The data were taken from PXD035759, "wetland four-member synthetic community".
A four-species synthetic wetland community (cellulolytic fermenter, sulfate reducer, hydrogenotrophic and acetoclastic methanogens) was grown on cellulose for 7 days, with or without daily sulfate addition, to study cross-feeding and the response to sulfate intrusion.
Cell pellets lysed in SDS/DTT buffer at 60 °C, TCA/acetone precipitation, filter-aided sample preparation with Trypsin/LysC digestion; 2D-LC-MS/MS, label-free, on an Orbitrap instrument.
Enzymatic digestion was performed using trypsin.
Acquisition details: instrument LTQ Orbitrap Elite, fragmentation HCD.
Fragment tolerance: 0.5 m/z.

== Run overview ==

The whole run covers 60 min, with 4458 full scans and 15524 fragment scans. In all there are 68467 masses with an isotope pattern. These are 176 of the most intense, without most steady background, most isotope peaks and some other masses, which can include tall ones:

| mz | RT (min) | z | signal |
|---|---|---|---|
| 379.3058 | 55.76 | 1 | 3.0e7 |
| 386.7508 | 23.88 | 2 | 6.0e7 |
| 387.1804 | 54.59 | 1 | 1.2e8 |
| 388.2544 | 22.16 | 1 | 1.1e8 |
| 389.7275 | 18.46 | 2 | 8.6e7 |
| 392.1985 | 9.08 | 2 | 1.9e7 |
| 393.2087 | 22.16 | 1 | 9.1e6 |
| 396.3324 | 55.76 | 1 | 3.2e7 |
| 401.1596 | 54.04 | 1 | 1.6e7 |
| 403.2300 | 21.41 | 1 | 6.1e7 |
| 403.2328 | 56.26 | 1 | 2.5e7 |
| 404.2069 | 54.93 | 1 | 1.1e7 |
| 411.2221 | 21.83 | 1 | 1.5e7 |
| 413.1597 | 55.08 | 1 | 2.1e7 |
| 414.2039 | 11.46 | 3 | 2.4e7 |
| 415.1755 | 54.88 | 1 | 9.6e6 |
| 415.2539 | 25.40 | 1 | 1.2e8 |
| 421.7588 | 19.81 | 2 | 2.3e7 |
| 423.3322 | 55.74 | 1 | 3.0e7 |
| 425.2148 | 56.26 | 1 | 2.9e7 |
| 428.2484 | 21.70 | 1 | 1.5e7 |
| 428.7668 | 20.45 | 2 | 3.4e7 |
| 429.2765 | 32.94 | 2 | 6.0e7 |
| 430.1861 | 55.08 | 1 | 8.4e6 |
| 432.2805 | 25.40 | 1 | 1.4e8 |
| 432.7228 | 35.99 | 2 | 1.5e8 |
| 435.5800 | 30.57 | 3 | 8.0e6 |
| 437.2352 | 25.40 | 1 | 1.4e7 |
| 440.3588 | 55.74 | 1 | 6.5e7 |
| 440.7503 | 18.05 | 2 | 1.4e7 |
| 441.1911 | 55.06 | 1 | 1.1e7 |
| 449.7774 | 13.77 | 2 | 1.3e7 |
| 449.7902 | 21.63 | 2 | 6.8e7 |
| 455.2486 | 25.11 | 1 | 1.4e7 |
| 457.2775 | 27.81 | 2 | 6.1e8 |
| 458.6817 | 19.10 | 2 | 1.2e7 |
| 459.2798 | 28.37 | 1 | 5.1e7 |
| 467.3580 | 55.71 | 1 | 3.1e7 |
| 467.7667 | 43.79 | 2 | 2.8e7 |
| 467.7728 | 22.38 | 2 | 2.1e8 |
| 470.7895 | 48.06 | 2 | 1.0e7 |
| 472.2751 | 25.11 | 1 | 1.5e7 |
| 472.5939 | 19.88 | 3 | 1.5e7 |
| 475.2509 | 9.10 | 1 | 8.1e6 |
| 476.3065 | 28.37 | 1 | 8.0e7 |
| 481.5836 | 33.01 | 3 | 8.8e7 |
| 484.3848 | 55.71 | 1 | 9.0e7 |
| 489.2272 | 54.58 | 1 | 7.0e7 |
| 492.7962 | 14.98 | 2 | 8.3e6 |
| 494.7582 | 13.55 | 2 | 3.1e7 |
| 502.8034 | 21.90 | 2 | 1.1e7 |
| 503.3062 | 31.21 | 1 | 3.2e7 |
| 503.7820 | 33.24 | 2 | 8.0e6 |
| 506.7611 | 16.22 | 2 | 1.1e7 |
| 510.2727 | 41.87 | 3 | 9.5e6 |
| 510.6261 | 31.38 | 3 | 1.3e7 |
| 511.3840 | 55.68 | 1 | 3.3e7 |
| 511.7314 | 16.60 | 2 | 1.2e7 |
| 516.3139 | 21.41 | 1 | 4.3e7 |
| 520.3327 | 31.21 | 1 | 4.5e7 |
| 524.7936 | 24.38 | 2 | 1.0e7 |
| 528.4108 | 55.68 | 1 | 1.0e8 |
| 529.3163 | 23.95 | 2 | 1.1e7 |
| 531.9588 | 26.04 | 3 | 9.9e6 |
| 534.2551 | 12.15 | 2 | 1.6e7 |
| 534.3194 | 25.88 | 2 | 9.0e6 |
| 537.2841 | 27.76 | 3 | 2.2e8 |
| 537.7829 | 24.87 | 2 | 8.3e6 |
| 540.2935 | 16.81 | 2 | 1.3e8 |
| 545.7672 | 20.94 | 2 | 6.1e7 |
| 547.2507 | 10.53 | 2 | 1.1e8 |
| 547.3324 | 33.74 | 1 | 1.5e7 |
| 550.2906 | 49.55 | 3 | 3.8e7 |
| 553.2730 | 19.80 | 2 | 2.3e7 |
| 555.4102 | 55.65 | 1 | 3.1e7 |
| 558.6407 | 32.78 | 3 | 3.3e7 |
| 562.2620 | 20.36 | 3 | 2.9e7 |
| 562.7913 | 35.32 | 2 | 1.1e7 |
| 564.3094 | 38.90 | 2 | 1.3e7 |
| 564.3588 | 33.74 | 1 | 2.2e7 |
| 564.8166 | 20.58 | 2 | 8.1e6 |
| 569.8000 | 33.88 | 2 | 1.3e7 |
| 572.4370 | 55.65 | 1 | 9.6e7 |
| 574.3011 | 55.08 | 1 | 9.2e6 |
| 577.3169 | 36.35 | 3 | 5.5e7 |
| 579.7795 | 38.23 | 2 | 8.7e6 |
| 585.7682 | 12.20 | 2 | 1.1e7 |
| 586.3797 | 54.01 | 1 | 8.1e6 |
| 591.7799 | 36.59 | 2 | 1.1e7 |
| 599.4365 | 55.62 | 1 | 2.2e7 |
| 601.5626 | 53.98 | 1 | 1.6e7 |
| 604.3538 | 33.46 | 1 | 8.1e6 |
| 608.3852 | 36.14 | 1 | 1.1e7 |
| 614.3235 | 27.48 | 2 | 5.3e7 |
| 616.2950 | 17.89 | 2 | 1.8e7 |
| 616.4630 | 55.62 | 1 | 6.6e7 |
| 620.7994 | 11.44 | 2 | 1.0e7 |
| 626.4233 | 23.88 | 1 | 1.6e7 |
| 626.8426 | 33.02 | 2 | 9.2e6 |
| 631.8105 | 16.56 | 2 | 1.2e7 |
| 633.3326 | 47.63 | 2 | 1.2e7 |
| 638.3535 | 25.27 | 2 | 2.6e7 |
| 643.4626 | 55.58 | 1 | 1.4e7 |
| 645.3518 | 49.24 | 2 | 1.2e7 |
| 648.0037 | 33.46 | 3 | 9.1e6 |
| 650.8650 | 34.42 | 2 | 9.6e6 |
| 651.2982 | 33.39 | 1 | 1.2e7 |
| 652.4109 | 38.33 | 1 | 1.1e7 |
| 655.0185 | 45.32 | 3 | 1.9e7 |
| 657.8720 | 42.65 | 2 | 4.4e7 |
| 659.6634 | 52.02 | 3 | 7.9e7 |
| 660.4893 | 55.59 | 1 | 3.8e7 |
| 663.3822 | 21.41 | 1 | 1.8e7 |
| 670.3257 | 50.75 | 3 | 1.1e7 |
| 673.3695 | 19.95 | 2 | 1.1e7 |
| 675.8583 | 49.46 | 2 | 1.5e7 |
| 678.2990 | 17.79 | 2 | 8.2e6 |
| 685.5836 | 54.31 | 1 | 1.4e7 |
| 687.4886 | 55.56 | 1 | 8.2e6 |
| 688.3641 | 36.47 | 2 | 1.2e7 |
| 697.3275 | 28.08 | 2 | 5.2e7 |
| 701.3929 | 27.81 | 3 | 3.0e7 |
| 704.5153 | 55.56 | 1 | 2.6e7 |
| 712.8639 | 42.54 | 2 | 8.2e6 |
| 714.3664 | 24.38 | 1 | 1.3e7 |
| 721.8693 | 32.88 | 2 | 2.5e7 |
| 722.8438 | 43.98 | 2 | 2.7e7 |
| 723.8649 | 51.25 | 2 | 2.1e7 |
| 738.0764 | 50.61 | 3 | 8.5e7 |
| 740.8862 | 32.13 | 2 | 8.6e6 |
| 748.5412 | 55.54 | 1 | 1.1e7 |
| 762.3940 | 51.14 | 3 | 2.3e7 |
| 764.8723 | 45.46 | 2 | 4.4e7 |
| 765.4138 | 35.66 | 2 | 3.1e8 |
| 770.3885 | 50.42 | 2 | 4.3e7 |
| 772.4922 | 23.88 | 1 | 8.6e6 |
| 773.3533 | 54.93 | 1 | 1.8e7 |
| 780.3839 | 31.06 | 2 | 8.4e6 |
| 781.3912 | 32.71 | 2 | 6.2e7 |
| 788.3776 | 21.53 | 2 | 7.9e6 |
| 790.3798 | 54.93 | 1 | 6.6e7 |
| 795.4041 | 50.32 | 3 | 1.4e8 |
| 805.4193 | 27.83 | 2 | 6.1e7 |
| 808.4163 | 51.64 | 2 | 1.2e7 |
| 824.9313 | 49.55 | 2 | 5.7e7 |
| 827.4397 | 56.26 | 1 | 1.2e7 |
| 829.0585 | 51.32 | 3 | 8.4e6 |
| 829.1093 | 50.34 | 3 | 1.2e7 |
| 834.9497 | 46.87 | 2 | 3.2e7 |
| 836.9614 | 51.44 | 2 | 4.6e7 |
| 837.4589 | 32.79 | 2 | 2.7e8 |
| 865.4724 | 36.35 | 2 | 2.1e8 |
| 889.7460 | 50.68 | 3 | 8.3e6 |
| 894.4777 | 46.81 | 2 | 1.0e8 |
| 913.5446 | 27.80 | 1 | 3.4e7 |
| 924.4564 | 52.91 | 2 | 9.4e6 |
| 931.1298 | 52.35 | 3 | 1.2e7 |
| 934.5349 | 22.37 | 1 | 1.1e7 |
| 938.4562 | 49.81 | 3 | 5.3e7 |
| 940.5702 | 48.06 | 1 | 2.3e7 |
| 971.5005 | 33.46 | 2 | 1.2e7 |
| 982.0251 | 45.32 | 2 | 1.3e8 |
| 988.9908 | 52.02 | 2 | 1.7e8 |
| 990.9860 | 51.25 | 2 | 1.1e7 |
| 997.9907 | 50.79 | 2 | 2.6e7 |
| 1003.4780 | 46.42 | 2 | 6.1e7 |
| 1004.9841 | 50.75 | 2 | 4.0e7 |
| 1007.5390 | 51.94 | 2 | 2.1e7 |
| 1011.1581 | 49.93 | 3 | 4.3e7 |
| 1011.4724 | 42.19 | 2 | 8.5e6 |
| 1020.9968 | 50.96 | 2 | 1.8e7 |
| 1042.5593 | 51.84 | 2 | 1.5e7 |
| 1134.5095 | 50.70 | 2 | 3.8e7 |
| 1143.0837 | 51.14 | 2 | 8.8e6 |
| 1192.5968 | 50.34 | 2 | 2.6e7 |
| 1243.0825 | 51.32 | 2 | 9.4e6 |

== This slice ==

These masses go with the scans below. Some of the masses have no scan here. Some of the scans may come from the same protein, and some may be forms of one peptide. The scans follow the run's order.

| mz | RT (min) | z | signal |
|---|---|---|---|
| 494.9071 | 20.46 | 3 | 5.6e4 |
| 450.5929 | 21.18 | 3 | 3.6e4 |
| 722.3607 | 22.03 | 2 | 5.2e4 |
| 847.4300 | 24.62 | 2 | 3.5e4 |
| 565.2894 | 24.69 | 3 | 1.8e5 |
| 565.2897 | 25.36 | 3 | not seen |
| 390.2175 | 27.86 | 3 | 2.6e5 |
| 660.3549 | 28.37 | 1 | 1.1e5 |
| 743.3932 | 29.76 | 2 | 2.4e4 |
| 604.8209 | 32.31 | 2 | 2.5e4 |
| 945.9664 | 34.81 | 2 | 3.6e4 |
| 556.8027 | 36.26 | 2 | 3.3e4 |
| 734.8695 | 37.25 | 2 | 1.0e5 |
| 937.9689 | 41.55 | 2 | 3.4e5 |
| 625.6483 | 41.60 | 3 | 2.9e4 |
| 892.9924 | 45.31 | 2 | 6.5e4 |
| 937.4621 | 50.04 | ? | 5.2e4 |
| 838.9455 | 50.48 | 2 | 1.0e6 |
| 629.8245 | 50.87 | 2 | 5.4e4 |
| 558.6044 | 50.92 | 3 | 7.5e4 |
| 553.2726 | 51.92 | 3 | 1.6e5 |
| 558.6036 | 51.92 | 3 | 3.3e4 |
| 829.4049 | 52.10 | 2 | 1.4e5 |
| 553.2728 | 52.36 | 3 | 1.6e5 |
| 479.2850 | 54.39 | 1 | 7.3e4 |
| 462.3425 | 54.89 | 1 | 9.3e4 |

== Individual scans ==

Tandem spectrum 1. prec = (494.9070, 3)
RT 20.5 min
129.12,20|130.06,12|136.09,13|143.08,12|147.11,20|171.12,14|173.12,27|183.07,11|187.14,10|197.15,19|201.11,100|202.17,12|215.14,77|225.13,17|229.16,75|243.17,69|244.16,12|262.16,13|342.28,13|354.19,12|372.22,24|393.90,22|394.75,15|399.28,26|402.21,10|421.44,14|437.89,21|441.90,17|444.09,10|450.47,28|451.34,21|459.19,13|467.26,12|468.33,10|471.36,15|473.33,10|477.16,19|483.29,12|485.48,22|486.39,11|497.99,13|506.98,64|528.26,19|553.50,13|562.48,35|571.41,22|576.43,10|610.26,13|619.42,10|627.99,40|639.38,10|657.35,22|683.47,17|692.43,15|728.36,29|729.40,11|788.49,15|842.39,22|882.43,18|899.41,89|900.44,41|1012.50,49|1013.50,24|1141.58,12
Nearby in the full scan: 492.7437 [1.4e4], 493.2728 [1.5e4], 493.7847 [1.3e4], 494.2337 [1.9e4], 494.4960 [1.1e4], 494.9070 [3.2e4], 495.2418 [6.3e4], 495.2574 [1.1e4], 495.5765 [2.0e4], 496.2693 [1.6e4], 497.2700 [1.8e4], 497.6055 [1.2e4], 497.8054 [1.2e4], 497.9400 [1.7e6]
Labelled peaks: 147.11 is y1 +K | 262.16 is y2 +D | 399.28 is y3 +H | 528.26 is y4 +E | 657.35 is y5 +E | 728.36 is y6 +A | 842.39 is y7 +N | 899.41 is y8 +G | 450.47 is y8++ | 1012.50 is y9 +I | 506.98 is y9++ | 1141.58 is y10 +E | 571.41 is y10++ | 627.99 is y11++ +L | 692.43 is y12++ +E | 229.16 is b2 +VE | 342.28 is b3 +L | 471.36 is b4 +E | 129.12 is y1-H2O | 882.43 is y8-NH3 | 562.48 is y10-H2O++ | 201.11 is a2 | 729.40 is y6 iso1 | 900.44 is y8 iso1 | 1013.50 is y9 iso1
Call: VELEIGNAEEHDK
ID confidence: 99%

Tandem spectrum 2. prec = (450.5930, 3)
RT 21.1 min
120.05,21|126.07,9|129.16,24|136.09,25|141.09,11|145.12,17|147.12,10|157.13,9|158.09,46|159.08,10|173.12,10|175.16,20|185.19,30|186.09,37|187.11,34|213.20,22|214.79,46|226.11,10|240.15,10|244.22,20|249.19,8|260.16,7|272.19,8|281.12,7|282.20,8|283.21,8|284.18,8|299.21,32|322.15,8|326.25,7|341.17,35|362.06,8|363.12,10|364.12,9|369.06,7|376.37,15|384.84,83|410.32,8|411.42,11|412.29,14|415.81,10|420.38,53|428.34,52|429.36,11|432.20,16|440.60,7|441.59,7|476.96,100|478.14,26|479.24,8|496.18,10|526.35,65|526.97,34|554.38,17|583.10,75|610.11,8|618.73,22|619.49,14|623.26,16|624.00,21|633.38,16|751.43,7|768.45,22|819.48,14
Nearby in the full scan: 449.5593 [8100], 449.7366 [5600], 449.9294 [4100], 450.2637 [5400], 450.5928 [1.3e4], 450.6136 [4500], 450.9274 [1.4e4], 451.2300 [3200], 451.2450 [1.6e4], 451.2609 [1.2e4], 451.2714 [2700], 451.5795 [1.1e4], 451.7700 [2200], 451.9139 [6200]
Labelled peaks: 175.16 is y1 +R | 428.34 is y3 +PR | 214.79 is y3++ | 272.19 is y4++ +D | 768.45 is y6 +PQ | 384.84 is y6++ | 420.38 is y7++ +A | 476.96 is y8++ +L | 526.35 is y9++ +V | 583.10 is y10++ +L | 618.73 is y11++ +A | 186.09 is b2 +NA | 299.21 is b3 +L | 157.13 is y1-H2O | 410.32 is y3-H2O | 751.43 is y6-NH3 | 281.12 is b3-H2O | 282.20 is b3-NH3 | 158.09 is a2 | 429.36 is y3 iso1
Call: NALVLAPQDPRR
ID confidence: 99%

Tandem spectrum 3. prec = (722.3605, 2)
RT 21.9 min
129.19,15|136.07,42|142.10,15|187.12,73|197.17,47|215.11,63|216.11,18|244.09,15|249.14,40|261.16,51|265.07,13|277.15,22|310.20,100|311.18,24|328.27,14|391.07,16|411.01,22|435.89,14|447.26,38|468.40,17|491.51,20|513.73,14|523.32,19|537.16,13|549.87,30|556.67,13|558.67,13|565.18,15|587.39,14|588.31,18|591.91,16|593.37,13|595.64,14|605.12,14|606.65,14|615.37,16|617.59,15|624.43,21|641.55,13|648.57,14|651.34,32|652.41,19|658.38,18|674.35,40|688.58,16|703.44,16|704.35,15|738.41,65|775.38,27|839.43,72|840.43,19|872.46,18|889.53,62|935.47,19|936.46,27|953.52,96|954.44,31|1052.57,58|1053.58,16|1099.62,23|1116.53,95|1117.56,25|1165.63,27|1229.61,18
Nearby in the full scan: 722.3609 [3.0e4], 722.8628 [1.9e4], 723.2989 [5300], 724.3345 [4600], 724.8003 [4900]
Labelled peaks: 261.16 is y2 +NK | 447.26 is y4 +SV | 651.34 is y6 +GM[Oxidation] | 738.41 is y7 +S | 839.43 is y8 +T | 953.52 is y9 +N | 1116.53 is y10 +Y | 1229.61 is y11 +L | 615.37 is y11++ | 215.11 is b2 +LT | 328.27 is b3 +L | 129.19 is y1-H2O | 935.47 is y9-H2O | 936.46 is y9-NH3 | 197.17 is b2-H2O | 310.20 is b3-H2O | 587.39 is b5-H2O | 588.31 is b5-NH3 | 775.38 is b7-H2O | 1165.63 is b11-H2O | 187.12 is a2 | 136.07 is imm(Y) | 840.43 is y8 iso1 | 954.44 is y9 iso1 | 1117.56 is y10 iso1
Call: LTLYNTSGM[Oxidation]SVNK
ID confidence: 99%

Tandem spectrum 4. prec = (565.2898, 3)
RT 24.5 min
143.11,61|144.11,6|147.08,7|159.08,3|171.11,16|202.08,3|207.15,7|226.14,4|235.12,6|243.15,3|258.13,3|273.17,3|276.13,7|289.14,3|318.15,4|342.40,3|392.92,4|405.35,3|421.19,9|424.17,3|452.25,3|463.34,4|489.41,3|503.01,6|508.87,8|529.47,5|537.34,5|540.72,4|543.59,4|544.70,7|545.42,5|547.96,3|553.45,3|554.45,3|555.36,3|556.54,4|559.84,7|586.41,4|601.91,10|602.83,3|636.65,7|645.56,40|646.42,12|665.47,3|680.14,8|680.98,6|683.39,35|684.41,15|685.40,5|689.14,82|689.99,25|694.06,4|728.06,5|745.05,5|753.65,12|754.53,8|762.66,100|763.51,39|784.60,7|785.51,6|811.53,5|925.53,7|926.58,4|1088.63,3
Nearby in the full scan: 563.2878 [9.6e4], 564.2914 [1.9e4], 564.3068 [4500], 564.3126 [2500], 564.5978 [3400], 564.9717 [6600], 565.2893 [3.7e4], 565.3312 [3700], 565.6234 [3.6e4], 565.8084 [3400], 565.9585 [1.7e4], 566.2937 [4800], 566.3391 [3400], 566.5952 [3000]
Labelled peaks: 147.08 is y1 +K | 276.13 is y2 +E | 586.41 is y6 | 683.39 is y7 +P | 811.53 is y8 +K | 925.53 is y9 +N | 463.34 is y9++ | 1088.63 is y10 +Y | 544.70 is y10++ | 601.91 is y11++ +N | 645.56 is y12++ +S | 689.14 is y13++ +S | 762.66 is y14++ +F | 508.87 is y14+++ | 171.11 is b2 +GL | 318.15 is b3 +F | 405.35 is b4 +S | 258.13 is y2-H2O | 680.14 is y13-H2O++ | 753.65 is y14-H2O++ | 143.11 is a2 | 684.41 is y7 iso1 | 926.58 is y9 iso1
Call: GLFSSNYNKPGPGVEK
ID confidence: 99%

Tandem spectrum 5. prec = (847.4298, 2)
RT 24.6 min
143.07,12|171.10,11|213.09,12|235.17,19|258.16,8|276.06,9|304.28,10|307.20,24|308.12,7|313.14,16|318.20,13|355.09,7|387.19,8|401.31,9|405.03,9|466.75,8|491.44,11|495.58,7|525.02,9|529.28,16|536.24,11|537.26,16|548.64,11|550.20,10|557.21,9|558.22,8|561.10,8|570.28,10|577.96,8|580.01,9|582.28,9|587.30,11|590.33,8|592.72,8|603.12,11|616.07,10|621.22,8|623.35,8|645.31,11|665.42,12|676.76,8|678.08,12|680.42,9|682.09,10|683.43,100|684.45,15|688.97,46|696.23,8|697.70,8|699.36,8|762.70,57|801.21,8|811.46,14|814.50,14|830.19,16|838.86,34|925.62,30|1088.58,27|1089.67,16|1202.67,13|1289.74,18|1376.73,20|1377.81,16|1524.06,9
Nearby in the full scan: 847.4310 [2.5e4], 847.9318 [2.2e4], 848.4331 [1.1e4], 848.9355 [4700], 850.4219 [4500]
The same neutral mass as scan 4, in a different charge state and at about the same time. Recurring here: scan 4's y2, y7, y8, y9, y10, y12++, y13++ and y14++.
Labelled peaks: 276.06 is y2 +EK | 529.28 is y5 +PGV | 683.43 is y7 +PG | 811.46 is y8 +K | 925.62 is y9 +N | 1088.58 is y10 +Y | 1202.67 is y11 +N | 1289.74 is y12 +S | 645.31 is y12++ | 1376.73 is y13 +S | 688.97 is y13++ | 762.70 is y14++ +F | 171.10 is b2 +GL | 318.20 is b3 +F | 258.16 is y2-H2O | 665.42 is y7-H2O | 387.19 is b4-H2O | 143.07 is a2 | 838.86 is prec-H2O++ | 684.45 is y7 iso1 | 1089.67 is y10 iso1 | 1377.81 is y13 iso1
Call: GLFSSNYNKPGPGVEK
ID confidence: 99%

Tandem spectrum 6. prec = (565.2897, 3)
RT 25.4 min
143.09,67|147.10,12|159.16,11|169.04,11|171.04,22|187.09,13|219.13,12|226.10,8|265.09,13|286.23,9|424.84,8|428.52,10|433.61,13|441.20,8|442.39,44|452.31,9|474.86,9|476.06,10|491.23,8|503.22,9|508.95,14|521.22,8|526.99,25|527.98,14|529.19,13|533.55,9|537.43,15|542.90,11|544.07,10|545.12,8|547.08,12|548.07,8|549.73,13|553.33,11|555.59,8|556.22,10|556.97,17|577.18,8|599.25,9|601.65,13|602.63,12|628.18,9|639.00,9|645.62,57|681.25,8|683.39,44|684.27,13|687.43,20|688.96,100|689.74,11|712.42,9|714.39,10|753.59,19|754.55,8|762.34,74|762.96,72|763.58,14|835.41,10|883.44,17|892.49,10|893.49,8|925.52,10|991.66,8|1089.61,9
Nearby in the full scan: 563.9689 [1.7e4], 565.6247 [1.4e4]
Same precursor as scan 4. Shared peaks include that scan's b2, y1, y7, y9, y11++, y12++, y13++ and y14++.
Labelled peaks: 147.10 is y1 +K | 683.39 is y7 | 925.52 is y9 +NK | 601.65 is y11++ +NY | 645.62 is y12++ +S | 688.96 is y13++ +S | 762.34 is y14++ +F | 171.04 is b2 +GL | 883.44 is b8 | 442.39 is b8++ | 143.09 is a2 | 684.27 is y7 iso1
Call: GLFSSNYNKPGPGVEK
ID confidence: 99%

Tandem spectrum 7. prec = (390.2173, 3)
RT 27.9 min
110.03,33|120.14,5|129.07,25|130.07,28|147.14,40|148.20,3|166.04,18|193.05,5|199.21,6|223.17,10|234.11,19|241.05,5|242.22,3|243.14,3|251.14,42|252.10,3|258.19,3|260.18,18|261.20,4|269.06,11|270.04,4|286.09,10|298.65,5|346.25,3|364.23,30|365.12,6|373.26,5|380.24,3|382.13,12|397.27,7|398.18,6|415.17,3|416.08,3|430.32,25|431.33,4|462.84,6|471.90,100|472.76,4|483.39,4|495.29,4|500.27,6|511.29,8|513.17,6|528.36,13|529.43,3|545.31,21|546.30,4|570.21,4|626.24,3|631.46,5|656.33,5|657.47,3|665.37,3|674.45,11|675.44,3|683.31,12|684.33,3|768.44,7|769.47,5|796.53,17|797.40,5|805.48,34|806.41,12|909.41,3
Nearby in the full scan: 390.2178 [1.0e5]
Labelled peaks: 147.14 is y1 +K | 260.18 is y2 +I | 373.26 is y3 +L | 430.32 is y4 +G | 545.31 is y5 +D | 674.45 is y6 +E | 805.48 is y7 +M | 471.90 is y8++ +H | 364.23 is b3 +IIH | 495.29 is b4 +M | 796.53 is b7 +EDG | 909.41 is b8 +L | 129.07 is y1-H2O | 130.07 is y1-NH3 | 243.14 is y2-NH3 | 346.25 is b3-H2O | 199.21 is a2 | 528.36 is y9++ or y5-NH3 | 110.03 is imm(H) | 365.12 is b3 iso1 | 431.33 is y4 iso1 | 546.30 is y5 iso1 | 675.44 is y6 iso1 | 797.40 is b7 iso1 | 806.41 is y7 iso1
Call: IIHMEDGLIK
ID confidence: 99%

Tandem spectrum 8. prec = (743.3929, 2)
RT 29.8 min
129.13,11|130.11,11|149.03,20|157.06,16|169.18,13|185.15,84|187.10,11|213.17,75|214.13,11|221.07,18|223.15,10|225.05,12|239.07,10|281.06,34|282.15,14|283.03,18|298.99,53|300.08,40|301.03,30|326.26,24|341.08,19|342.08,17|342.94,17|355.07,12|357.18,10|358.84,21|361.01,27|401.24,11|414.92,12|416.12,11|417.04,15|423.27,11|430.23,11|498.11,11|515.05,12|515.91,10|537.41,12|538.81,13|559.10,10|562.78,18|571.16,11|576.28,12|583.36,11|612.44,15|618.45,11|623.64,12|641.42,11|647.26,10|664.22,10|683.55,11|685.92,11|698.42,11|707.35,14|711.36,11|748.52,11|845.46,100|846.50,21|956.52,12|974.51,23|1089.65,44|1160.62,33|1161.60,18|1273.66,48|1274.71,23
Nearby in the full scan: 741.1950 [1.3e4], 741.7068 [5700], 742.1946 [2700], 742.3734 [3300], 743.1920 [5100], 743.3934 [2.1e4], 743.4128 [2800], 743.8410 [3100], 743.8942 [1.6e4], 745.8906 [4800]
Labelled peaks: 576.28 is y5 | 647.26 is y6 +A | 748.52 is y7 +T | 845.46 is y8 +P | 423.27 is y8++ | 974.51 is y9 +E | 1089.65 is y10 +D | 1160.62 is y11 +A | 1273.66 is y12 +L | 213.17 is b2 +IV | 326.26 is b3 +L | 641.42 is b6 +ADE | 129.13 is y1-H2O | 956.52 is y9-H2O | 185.15 is a2 | 846.50 is y8 iso1 | 1161.60 is y11 iso1 | 1274.71 is y12 iso1
Call: IVLADEPTANLDSK
ID confidence: 99%

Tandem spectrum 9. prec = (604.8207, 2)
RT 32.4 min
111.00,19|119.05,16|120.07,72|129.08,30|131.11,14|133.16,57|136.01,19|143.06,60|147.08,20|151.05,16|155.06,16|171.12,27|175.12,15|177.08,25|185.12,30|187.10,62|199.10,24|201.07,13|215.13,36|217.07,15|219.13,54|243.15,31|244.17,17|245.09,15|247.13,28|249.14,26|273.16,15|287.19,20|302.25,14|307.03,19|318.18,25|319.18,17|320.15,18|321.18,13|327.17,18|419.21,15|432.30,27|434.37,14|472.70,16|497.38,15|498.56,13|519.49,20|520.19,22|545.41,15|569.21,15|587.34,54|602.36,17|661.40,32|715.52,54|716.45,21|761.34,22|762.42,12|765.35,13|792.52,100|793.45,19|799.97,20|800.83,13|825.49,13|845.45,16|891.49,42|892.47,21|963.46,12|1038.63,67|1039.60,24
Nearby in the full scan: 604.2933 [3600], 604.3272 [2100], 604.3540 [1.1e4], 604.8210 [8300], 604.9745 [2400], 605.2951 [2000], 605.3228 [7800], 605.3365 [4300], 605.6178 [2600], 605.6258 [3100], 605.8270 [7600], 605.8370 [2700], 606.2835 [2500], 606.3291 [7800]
Labelled peaks: 147.08 is y1 +K | 432.30 is y4 +ATI | 661.40 is y6 +ND | 792.52 is y7 +M | 891.49 is y8 +V | 1038.63 is y9 +F | 171.12 is b2 +AV | 318.18 is b3 +F | 129.08 is y1-H2O | 243.15 is y2-NH3 | 143.06 is a2 | 120.07 is imm(F) | 793.45 is y7 iso1 | 892.47 is y8 iso1 | 1039.60 is y9 iso1
Call: AVFVMNDATIK
ID confidence: 99%

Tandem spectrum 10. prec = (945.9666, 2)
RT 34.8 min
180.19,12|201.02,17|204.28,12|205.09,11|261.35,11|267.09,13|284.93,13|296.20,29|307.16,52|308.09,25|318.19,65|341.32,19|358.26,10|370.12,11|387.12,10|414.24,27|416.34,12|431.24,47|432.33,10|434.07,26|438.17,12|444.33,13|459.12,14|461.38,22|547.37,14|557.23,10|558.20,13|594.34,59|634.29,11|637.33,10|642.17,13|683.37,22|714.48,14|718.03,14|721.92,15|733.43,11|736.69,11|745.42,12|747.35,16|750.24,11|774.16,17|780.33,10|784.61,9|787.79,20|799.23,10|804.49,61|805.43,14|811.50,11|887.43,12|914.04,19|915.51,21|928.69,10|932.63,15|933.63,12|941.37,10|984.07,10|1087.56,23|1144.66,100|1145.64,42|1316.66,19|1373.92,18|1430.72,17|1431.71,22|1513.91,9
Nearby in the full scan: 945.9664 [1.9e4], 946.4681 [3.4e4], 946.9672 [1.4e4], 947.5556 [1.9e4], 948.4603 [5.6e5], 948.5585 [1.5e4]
Labelled peaks: 204.28 is y2 +GK | 318.19 is y3 +N | 431.24 is y4 +L | 594.34 is y5 +Y | 804.49 is y7 +PI | 932.63 is y8 +Q | 1144.66 is y10 +PD | 1316.66 is y12 +GD | 1430.72 is y14 +GG | 201.02 is b2 +IS | 461.38 is b4 +IM[Oxidation] | 747.35 is b8 | 1087.56 is b11 +PDQ | 414.24 is y4-NH3 | 915.51 is y8-NH3 | 296.20 is b3-H2O | 557.23 is b6-H2O | 941.37 is b10-H2O | 547.37 is a6 | 432.33 is y4 iso1 | 805.43 is y7 iso1 | 1145.64 is y10 iso1
Call: ISIM[Oxidation]GGGDPDQPIYLNGK
ID confidence: 99%

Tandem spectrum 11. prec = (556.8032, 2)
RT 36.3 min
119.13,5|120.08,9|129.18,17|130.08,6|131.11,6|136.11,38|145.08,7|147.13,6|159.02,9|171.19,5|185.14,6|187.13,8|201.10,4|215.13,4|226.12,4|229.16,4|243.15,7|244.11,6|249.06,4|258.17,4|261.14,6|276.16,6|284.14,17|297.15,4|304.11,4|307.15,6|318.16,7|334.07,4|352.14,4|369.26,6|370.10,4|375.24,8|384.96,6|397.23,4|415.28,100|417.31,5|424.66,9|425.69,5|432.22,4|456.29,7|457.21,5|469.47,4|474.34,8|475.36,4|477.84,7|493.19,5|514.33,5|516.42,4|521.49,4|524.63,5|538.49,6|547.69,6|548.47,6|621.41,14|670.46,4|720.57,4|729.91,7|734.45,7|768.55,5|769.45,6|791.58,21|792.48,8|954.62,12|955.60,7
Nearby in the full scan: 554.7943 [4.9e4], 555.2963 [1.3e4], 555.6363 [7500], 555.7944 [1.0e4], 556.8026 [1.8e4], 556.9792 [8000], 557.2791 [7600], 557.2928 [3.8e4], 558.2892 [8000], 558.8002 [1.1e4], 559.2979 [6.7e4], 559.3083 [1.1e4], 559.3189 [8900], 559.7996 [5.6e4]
Labelled peaks: 147.13 is y1 +K | 276.16 is y2 +E | 375.24 is y3 +V | 621.41 is y5 +FV | 734.45 is y6 +L | 791.58 is y7 +G | 954.62 is y8 +Y | 477.84 is y8++ | 159.02 is b2 +GT | 129.18 is y1-H2O | 258.17 is y2-H2O | 456.29 is y4-H2O | 304.11 is b3-H2O | 131.11 is a2 | 120.08 is imm(F) | 136.11 is imm(Y) | 792.48 is y7 iso1 | 955.60 is y8 iso1
Call: GTYGLFVVEK
ID confidence: 99%

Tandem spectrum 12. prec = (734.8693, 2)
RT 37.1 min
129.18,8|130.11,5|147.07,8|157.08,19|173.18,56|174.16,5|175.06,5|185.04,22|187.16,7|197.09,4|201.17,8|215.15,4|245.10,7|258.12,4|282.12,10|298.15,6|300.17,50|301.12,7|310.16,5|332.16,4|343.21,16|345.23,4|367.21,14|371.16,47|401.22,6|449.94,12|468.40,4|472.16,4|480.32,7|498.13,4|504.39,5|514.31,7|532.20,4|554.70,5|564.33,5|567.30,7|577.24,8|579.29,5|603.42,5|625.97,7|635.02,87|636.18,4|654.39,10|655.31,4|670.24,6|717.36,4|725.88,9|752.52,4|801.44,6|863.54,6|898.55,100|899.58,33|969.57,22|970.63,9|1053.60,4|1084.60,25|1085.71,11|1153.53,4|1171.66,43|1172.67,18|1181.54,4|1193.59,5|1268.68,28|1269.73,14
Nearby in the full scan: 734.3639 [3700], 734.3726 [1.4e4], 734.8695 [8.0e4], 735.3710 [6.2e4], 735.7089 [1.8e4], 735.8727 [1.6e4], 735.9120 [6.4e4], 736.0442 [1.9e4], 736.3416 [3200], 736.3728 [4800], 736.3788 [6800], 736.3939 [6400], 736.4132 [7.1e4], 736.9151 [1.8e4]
Labelled peaks: 147.07 is y1 +K | 310.16 is y2 +Y | 480.32 is y4 +IG | 567.30 is y5 +S | 654.39 is y6 +S | 801.44 is y7 +F | 898.55 is y8 +P | 449.94 is y8++ | 969.57 is y9 +A | 1084.60 is y10 +D | 1171.66 is y11 +S | 1268.68 is y12 +P | 635.02 is y12++ | 201.17 is b2 +SI | 298.15 is b3 +P | 129.18 is y1-H2O | 1153.53 is y11-H2O | 173.18 is a2 | 367.21 is y3 or b4-H2O | 725.88 is prec-H2O++ | 655.31 is y6 iso1 | 899.58 is y8 iso1 | 970.63 is y9 iso1 | 1085.71 is y10 iso1 | 1172.67 is y11 iso1 | 1269.73 is y12 iso1
Call: SIPSDAPFSSIGYK
ID confidence: 99%

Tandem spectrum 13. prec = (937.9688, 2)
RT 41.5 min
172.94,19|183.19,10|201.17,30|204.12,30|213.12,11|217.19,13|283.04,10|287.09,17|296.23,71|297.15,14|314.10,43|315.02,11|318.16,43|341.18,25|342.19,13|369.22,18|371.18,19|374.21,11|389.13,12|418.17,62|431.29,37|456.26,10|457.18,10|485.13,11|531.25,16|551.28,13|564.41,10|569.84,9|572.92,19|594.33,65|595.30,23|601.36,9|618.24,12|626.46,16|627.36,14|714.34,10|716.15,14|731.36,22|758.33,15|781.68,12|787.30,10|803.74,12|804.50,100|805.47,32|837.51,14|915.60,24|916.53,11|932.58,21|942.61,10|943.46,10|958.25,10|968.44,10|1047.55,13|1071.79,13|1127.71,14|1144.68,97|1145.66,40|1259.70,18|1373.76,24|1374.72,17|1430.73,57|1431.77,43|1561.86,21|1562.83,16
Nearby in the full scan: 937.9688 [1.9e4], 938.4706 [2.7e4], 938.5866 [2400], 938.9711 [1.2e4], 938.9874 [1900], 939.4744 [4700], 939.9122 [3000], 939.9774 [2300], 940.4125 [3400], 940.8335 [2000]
Relative to scan 10, this peptide measures about 16.00 Da lighter. The peaks in common include that scan's y2, y3, y4, y5, y7, y8, y10 and y14. Moved by the same mass: scan 10's b8 to 731.36.
Labelled peaks: 204.12 is y2 +GK | 318.16 is y3 +N | 431.29 is y4 +L | 594.33 is y5 +Y | 804.50 is y7 +PI | 932.58 is y8 +Q | 1047.55 is y9 +D | 1144.68 is y10 +P | 572.92 is y10++ | 1259.70 is y11 +D | 1373.76 is y13 +GG | 1430.73 is y14 +G | 716.15 is y14++ | 1561.86 is y15 +M | 781.68 is y15++ | 201.17 is b2 +IS | 314.10 is b3 +I | 731.36 is b8 | 943.46 is b10 +PD | 183.19 is b2-H2O | 296.23 is b3-H2O | 531.25 is a6 | 595.30 is y5 iso1 | 805.47 is y7 iso1 | 1145.66 is y10 iso1 | 1374.72 is y13 iso1 | 1431.77 is y14 iso1 | 1562.83 is y15 iso1
Call: ISIMGGGDPDQPIYLNGK
ID confidence: 99%

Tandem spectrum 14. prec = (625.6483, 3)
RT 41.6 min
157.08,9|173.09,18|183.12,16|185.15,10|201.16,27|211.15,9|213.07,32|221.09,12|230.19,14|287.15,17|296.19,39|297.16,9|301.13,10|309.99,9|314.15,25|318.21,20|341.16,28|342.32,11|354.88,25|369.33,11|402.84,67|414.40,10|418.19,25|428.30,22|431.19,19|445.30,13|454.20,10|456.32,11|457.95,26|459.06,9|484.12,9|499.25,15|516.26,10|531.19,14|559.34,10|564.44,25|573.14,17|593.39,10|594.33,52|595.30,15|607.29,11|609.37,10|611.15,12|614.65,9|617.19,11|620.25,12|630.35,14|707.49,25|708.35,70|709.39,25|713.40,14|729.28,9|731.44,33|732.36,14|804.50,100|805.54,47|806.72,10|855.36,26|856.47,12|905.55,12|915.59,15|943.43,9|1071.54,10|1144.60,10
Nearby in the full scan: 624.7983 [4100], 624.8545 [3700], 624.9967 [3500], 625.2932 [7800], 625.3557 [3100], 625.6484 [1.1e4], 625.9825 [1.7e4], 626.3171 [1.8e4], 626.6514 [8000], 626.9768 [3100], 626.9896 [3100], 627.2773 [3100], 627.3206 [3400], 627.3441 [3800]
The same neutral mass as scan 13, in a different charge state and at about the same time. Shared peaks include that scan's b8, b10, y3, y4, y5, y7, y10 and y10++.
Labelled peaks: 318.21 is y3 +NGK | 431.19 is y4 +L | 594.33 is y5 +Y | 707.49 is y6 +I | 804.50 is y7 +P | 402.84 is y7++ | 1144.60 is y10 +PDQ | 573.14 is y10++ | 630.35 is y11++ +D | 201.16 is b2 +IS | 314.15 is b3 +I | 445.30 is b4 +M | 559.34 is b6 +GG | 731.44 is b8 +GD | 943.43 is b10 +PD | 1071.54 is b11 +Q | 301.13 is y3-NH3 | 183.12 is b2-H2O | 296.19 is b3-H2O | 713.40 is b8-H2O | 173.09 is a2 | 595.30 is y5 iso1 | 732.36 is b8 iso1 | 805.54 is y7 iso1
Call: ISIMGGGDPDQPIYLNGK
ID confidence: 99%

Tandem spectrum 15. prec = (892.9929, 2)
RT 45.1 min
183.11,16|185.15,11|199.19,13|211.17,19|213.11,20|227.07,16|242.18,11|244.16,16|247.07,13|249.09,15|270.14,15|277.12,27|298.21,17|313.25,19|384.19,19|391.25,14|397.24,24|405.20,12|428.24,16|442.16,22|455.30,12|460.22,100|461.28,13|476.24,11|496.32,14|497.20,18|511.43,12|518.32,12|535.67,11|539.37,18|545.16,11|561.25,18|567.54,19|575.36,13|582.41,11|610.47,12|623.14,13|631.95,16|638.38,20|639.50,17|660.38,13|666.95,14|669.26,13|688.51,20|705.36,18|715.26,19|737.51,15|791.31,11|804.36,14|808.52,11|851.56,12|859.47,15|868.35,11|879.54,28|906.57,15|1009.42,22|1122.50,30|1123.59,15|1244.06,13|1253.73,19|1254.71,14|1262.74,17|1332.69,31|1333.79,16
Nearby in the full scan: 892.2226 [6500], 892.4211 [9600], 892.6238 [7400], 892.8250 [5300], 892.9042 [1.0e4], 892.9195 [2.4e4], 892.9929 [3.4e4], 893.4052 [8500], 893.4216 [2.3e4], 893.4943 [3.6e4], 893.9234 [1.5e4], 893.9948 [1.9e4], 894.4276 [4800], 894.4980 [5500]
Labelled peaks: 247.07 is y2 +LD | 906.57 is y8 | 242.18 is b2 +KI | 539.37 is b5 +PEA | 638.38 is b6 +V | 737.51 is b7 +V | 808.52 is b8 +A | 879.54 is b9 +A | 1262.74 is b13 | 511.43 is a5 | 610.47 is a6
Call: KIPEAVVAAPTGQLYLD
ID confidence: 99%

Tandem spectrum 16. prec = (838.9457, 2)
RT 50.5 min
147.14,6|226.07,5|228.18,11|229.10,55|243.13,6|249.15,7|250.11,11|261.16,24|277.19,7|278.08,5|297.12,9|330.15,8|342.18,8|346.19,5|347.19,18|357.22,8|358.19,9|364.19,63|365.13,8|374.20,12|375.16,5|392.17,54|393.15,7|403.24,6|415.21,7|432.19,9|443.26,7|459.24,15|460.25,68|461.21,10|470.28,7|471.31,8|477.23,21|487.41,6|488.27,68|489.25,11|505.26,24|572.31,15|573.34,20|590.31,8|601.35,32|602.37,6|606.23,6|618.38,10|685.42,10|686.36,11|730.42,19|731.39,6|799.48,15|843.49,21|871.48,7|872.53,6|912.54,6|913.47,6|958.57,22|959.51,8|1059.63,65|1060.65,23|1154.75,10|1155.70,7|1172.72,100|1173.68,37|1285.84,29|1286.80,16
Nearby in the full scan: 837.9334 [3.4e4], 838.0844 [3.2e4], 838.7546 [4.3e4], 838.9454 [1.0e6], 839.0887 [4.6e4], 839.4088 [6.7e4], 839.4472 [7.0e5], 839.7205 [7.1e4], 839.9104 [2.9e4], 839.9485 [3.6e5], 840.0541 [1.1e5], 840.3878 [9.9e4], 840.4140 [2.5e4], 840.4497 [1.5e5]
Labelled peaks: -
Call: unassigned

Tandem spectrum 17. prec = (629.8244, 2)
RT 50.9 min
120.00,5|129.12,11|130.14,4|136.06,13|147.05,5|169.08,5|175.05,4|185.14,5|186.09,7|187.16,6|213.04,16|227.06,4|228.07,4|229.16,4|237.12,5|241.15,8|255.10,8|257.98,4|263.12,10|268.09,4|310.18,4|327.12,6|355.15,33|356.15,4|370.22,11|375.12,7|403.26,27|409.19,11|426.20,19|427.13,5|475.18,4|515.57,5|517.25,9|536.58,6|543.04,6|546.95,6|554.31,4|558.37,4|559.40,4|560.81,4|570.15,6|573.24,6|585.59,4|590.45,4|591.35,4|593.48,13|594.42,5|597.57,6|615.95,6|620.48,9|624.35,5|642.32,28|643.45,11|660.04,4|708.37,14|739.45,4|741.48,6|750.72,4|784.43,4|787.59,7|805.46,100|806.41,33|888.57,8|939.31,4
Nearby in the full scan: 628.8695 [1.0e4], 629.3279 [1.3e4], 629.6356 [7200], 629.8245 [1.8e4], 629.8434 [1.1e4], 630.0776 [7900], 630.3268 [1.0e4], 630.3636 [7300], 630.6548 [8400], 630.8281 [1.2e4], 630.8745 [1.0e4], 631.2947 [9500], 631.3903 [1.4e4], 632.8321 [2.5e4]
Labelled peaks: -
Call: none found

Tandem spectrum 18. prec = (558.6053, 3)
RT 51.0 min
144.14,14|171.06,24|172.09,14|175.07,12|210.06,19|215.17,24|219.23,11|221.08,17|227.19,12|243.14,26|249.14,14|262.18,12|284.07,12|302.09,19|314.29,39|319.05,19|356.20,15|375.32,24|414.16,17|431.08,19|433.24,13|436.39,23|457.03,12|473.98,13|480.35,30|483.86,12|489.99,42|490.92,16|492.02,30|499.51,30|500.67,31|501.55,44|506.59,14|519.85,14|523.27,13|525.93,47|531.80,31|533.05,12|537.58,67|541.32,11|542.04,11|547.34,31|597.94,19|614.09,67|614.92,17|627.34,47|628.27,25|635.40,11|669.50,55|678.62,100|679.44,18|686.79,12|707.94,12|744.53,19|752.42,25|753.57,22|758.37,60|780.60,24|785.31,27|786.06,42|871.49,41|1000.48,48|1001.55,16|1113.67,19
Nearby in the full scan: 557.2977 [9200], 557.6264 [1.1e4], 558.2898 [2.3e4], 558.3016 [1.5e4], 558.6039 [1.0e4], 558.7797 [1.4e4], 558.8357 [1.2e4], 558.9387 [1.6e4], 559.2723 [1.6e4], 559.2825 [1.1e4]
Labelled peaks: 175.07 is y1 +R | 262.18 is y2 +S | 375.32 is y3 +I | 627.34 is y5 +HD | 314.29 is y5++ | 758.37 is y6 +M | 871.49 is y7 +L | 436.39 is y7++ | 1000.48 is y8 +E | 500.67 is y8++ | 1113.67 is y9 +I | 614.09 is y10++ +I | 678.62 is y11++ +E | 780.60 is y13++ +GM[Oxidation] | 319.05 is b3 +NGM[Oxidation] | 302.09 is b3-NH3 | 785.31 is b7-H2O | 144.14 is a2 | 628.27 is y5 iso1 | 1001.55 is y8 iso1
Call: NGM[Oxidation]EIIELMHDISR
ID confidence: 99%

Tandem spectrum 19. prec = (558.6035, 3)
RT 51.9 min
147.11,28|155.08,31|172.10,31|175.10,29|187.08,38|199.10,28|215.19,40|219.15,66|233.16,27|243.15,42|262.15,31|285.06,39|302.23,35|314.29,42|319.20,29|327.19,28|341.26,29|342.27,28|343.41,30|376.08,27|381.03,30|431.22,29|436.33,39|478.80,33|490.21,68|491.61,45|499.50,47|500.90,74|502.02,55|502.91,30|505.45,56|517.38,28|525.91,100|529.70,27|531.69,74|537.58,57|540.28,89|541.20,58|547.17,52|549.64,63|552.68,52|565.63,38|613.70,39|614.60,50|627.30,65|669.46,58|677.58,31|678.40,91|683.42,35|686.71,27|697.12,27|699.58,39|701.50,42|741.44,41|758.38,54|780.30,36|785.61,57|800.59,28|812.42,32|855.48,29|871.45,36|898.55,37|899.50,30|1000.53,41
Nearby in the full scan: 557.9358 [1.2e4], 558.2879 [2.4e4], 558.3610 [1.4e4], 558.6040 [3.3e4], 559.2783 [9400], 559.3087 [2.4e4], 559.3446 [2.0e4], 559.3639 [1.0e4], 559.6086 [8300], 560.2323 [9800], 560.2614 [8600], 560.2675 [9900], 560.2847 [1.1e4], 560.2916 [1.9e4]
Same precursor as scan 18. The peaks in common include scan 18's y6, y7, y7++, y8, y8++, y10++, y11++ and y13++.
Labelled peaks: 175.10 is y1 +R | 262.15 is y2 +S | 490.21 is y4 +DI | 627.30 is y5 +H | 758.38 is y6 +M | 871.45 is y7 +L | 436.33 is y7++ | 1000.53 is y8 +E | 500.90 is y8++ | 613.70 is y10++ +II | 678.40 is y11++ +E | 780.30 is y13++ +GM[Oxidation] | 172.10 is b2 +NG | 319.20 is b3 +M[Oxidation] | 431.22 is b4-NH3 | 552.68 is prec-H2O+++
Call: NGM[Oxidation]EIIELMHDISR
ID confidence: 99%

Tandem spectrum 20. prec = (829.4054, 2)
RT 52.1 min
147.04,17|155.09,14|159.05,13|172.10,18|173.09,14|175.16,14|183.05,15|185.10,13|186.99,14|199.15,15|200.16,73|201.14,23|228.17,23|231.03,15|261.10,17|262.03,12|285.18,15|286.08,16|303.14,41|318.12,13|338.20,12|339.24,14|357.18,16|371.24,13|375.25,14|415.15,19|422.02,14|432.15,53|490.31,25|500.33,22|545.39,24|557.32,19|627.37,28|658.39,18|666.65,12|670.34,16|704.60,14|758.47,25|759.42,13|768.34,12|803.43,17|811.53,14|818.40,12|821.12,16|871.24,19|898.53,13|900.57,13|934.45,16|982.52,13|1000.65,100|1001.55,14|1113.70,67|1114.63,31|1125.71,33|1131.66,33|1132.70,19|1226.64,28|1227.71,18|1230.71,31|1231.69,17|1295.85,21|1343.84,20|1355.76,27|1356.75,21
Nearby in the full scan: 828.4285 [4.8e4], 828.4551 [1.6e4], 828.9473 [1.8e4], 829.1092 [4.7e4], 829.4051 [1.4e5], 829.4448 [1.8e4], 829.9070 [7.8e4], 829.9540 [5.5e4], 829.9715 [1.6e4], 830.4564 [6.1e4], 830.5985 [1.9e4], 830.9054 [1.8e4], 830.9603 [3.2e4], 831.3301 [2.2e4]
Compared with scan 19, this peptide measures about 15.99 Da lighter. Recurring here: that scan's b2, y1, y4, y5, y6, y7 and y8. Shifted by that mass: that scan's b3 to 303.14.
Labelled peaks: 175.16 is y1 +R | 375.25 is y3 +IS | 490.31 is y4 +D | 627.37 is y5 +H | 758.47 is y6 +M | 871.24 is y7 +L | 1000.65 is y8 +E | 1113.70 is y9 +I | 557.32 is y9++ | 1226.64 is y10 +I | 1355.76 is y11 +E | 172.10 is b2 +NG | 303.14 is b3 +M | 432.15 is b4 +E | 545.39 is b5 +I | 658.39 is b6 +I | 900.57 is b8 +EL | 357.18 is y3-H2O | 982.52 is y8-H2O | 155.09 is b2-NH3 | 285.18 is b3-H2O | 286.08 is b3-NH3 | 415.15 is b4-NH3 | 759.42 is y6 iso1 | 1001.55 is y8 iso1 | 1114.63 is y9 iso1 | 1227.71 is y10 iso1 | 1356.75 is y11 iso1
Call: NGMEIIELMHDISR
ID confidence: 99%

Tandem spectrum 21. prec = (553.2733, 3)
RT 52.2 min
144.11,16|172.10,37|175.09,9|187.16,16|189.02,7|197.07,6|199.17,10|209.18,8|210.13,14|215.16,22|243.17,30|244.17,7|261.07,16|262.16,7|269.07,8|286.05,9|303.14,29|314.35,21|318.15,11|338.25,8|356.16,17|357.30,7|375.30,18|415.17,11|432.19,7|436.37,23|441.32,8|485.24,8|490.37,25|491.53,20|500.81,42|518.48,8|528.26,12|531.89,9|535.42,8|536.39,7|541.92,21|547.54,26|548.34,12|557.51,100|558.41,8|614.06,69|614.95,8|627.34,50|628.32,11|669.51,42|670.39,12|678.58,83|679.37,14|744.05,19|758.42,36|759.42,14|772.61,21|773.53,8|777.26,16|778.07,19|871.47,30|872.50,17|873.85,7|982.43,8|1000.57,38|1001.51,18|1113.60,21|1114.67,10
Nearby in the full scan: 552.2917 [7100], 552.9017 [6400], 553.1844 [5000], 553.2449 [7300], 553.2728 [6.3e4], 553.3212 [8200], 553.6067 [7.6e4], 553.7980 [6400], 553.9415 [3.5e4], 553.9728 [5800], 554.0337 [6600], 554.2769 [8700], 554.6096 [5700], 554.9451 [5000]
Same neutral mass as scan 20, in a different charge state and at about the same time. Recurring here: that scan's y3, y4, y5, y6, y7, y8, y9 and y9++.
Labelled peaks: 175.09 is y1 +R | 375.30 is y3 +IS | 490.37 is y4 +D | 627.34 is y5 +H | 314.35 is y5++ | 758.42 is y6 +M | 871.47 is y7 +L | 436.37 is y7++ | 1000.57 is y8 +E | 500.81 is y8++ | 1113.60 is y9 +I | 557.51 is y9++ | 614.06 is y10++ +I | 678.58 is y11++ +E | 744.05 is y12++ +M | 772.61 is y13++ +G | 172.10 is b2 +NG | 303.14 is b3 +M | 432.19 is b4 +E | 982.43 is y8-H2O | 669.51 is y11-H2O++ | 415.17 is b4-NH3 | 528.26 is b5-NH3 | 144.11 is a2 | 547.54 is prec-H2O+++ | 628.32 is y5 iso1 | 759.42 is y6 iso1 | 872.50 is y7 iso1 | 1001.51 is y8 iso1 | 1114.67 is y9 iso1
Call: NGMEIIELMHDISR
ID confidence: 99%

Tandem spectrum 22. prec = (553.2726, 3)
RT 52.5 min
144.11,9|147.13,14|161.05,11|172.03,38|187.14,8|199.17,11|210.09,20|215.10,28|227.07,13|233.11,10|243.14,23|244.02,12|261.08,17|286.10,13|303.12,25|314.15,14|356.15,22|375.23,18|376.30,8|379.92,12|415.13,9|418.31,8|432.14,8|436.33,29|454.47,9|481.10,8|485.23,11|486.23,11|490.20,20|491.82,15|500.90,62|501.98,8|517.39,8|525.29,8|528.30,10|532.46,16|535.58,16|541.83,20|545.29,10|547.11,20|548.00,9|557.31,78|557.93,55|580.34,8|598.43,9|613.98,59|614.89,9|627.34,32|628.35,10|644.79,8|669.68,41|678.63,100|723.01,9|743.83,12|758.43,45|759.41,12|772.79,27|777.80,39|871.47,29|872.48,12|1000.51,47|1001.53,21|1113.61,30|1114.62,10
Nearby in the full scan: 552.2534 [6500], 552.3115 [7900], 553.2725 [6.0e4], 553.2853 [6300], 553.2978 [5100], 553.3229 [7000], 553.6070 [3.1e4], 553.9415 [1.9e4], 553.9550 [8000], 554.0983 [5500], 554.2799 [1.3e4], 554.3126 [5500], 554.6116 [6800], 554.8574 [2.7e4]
The same neutral mass as scan 20, in a different charge state and at about the same time. The peaks in common include scan 20's y3, y4, y5, y6, y7, y8, y9 and y9++.
Labelled peaks: 375.23 is y3 +ISR | 490.20 is y4 +D | 627.34 is y5 +H | 314.15 is y5++ | 758.43 is y6 +M | 379.92 is y6++ | 871.47 is y7 +L | 436.33 is y7++ | 1000.51 is y8 +E | 500.90 is y8++ | 1113.61 is y9 +I | 557.31 is y9++ | 613.98 is y10++ +I | 678.63 is y11++ +E | 743.83 is y12++ +M | 172.03 is b2 +NG | 303.12 is b3 +M | 432.14 is b4 +E | 545.29 is b5 +I | 286.10 is b3-NH3 | 415.13 is b4-NH3 | 144.11 is a2 | 628.35 is y5 iso1 | 759.41 is y6 iso1 | 872.48 is y7 iso1 | 1001.53 is y8 iso1 | 1114.62 is y9 iso1
Call: NGMEIIELMHDISR
ID confidence: 99%

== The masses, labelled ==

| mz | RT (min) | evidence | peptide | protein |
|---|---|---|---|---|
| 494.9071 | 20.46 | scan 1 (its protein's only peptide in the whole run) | VELEIGNAEEHDK | Uncharacterized protein (B8I9C2) (rests on one peptide) |
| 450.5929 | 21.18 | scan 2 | NALVLAPQDPRR | Flagellar Assembly Protein A N-terminal region domain-containing protein (B8I3T9) |
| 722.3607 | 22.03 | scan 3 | LTLYNTSGM[Oxidation]SVNK | MurNAc-LAA domain-containing protein (B8I4Q9) |
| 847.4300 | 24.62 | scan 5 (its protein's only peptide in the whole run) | GLFSSNYNKPGPGVEK | Uncharacterized protein (B8I3H9) (rests on one peptide) |
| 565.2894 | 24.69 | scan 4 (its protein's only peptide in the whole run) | GLFSSNYNKPGPGVEK | Uncharacterized protein (B8I3H9) (rests on one peptide) |
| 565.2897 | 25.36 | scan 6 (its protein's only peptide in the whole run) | GLFSSNYNKPGPGVEK | Uncharacterized protein (B8I3H9) (rests on one peptide) |
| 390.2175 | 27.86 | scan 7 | IIHMEDGLIK | ABC transporter related (B8I8J4) |
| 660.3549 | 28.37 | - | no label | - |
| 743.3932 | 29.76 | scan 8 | IVLADEPTANLDSK | ABC transporter related (B8I8J4) |
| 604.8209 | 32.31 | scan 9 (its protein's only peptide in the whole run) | AVFVMNDATIK | Phage major capsid protein, HK97 family (B8I828) (rests on one peptide) |
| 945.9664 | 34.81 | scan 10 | ISIM[Oxidation]GGGDPDQPIYLNGK | MurNAc-LAA domain-containing protein (B8I4Q9) |
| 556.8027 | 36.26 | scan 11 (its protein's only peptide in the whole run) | GTYGLFVVEK | Electron transport complex protein RnfC, putative (Q727R3) (rests on one peptide) |
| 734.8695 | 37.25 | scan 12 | SIPSDAPFSSIGYK | MurNAc-LAA domain-containing protein (B8I4Q9) |
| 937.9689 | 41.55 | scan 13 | ISIMGGGDPDQPIYLNGK | MurNAc-LAA domain-containing protein (B8I4Q9) |
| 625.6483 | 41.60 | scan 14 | ISIMGGGDPDQPIYLNGK | MurNAc-LAA domain-containing protein (B8I4Q9) |
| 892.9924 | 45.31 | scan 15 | KIPEAVVAAPTGQLYLD | MurNAc-LAA domain-containing protein (B8I4Q9) |
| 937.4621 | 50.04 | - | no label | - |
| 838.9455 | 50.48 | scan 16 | no label | - |
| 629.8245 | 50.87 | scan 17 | no label | - |
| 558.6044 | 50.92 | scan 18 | NGM[Oxidation]EIIELMHDISR | ABC transporter related (B8I8J4) |
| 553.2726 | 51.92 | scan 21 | NGMEIIELMHDISR | ABC transporter related (B8I8J4) |
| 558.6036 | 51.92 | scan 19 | NGM[Oxidation]EIIELMHDISR | ABC transporter related (B8I8J4) |
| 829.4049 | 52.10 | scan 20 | NGMEIIELMHDISR | ABC transporter related (B8I8J4) |
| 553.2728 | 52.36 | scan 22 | NGMEIIELMHDISR | ABC transporter related (B8I8J4) |
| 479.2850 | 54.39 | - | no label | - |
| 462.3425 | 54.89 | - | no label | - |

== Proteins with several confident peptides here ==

- Scans 3, 10, 12, 13, 14 and 15: 4 peptides of MurNAc-LAA domain-containing protein (Ccel_2221, B8I4Q9). These scans cover residues 174-190, 452-469 and 736-762 of its 997 residues.
- Scans 7, 8, 18, 19, 20, 21 and 22: 3 peptides of ABC transporter related (Ccel_0855, B8I8J4). These scans cover residues 165-192 and 214-223 of its 228 residues.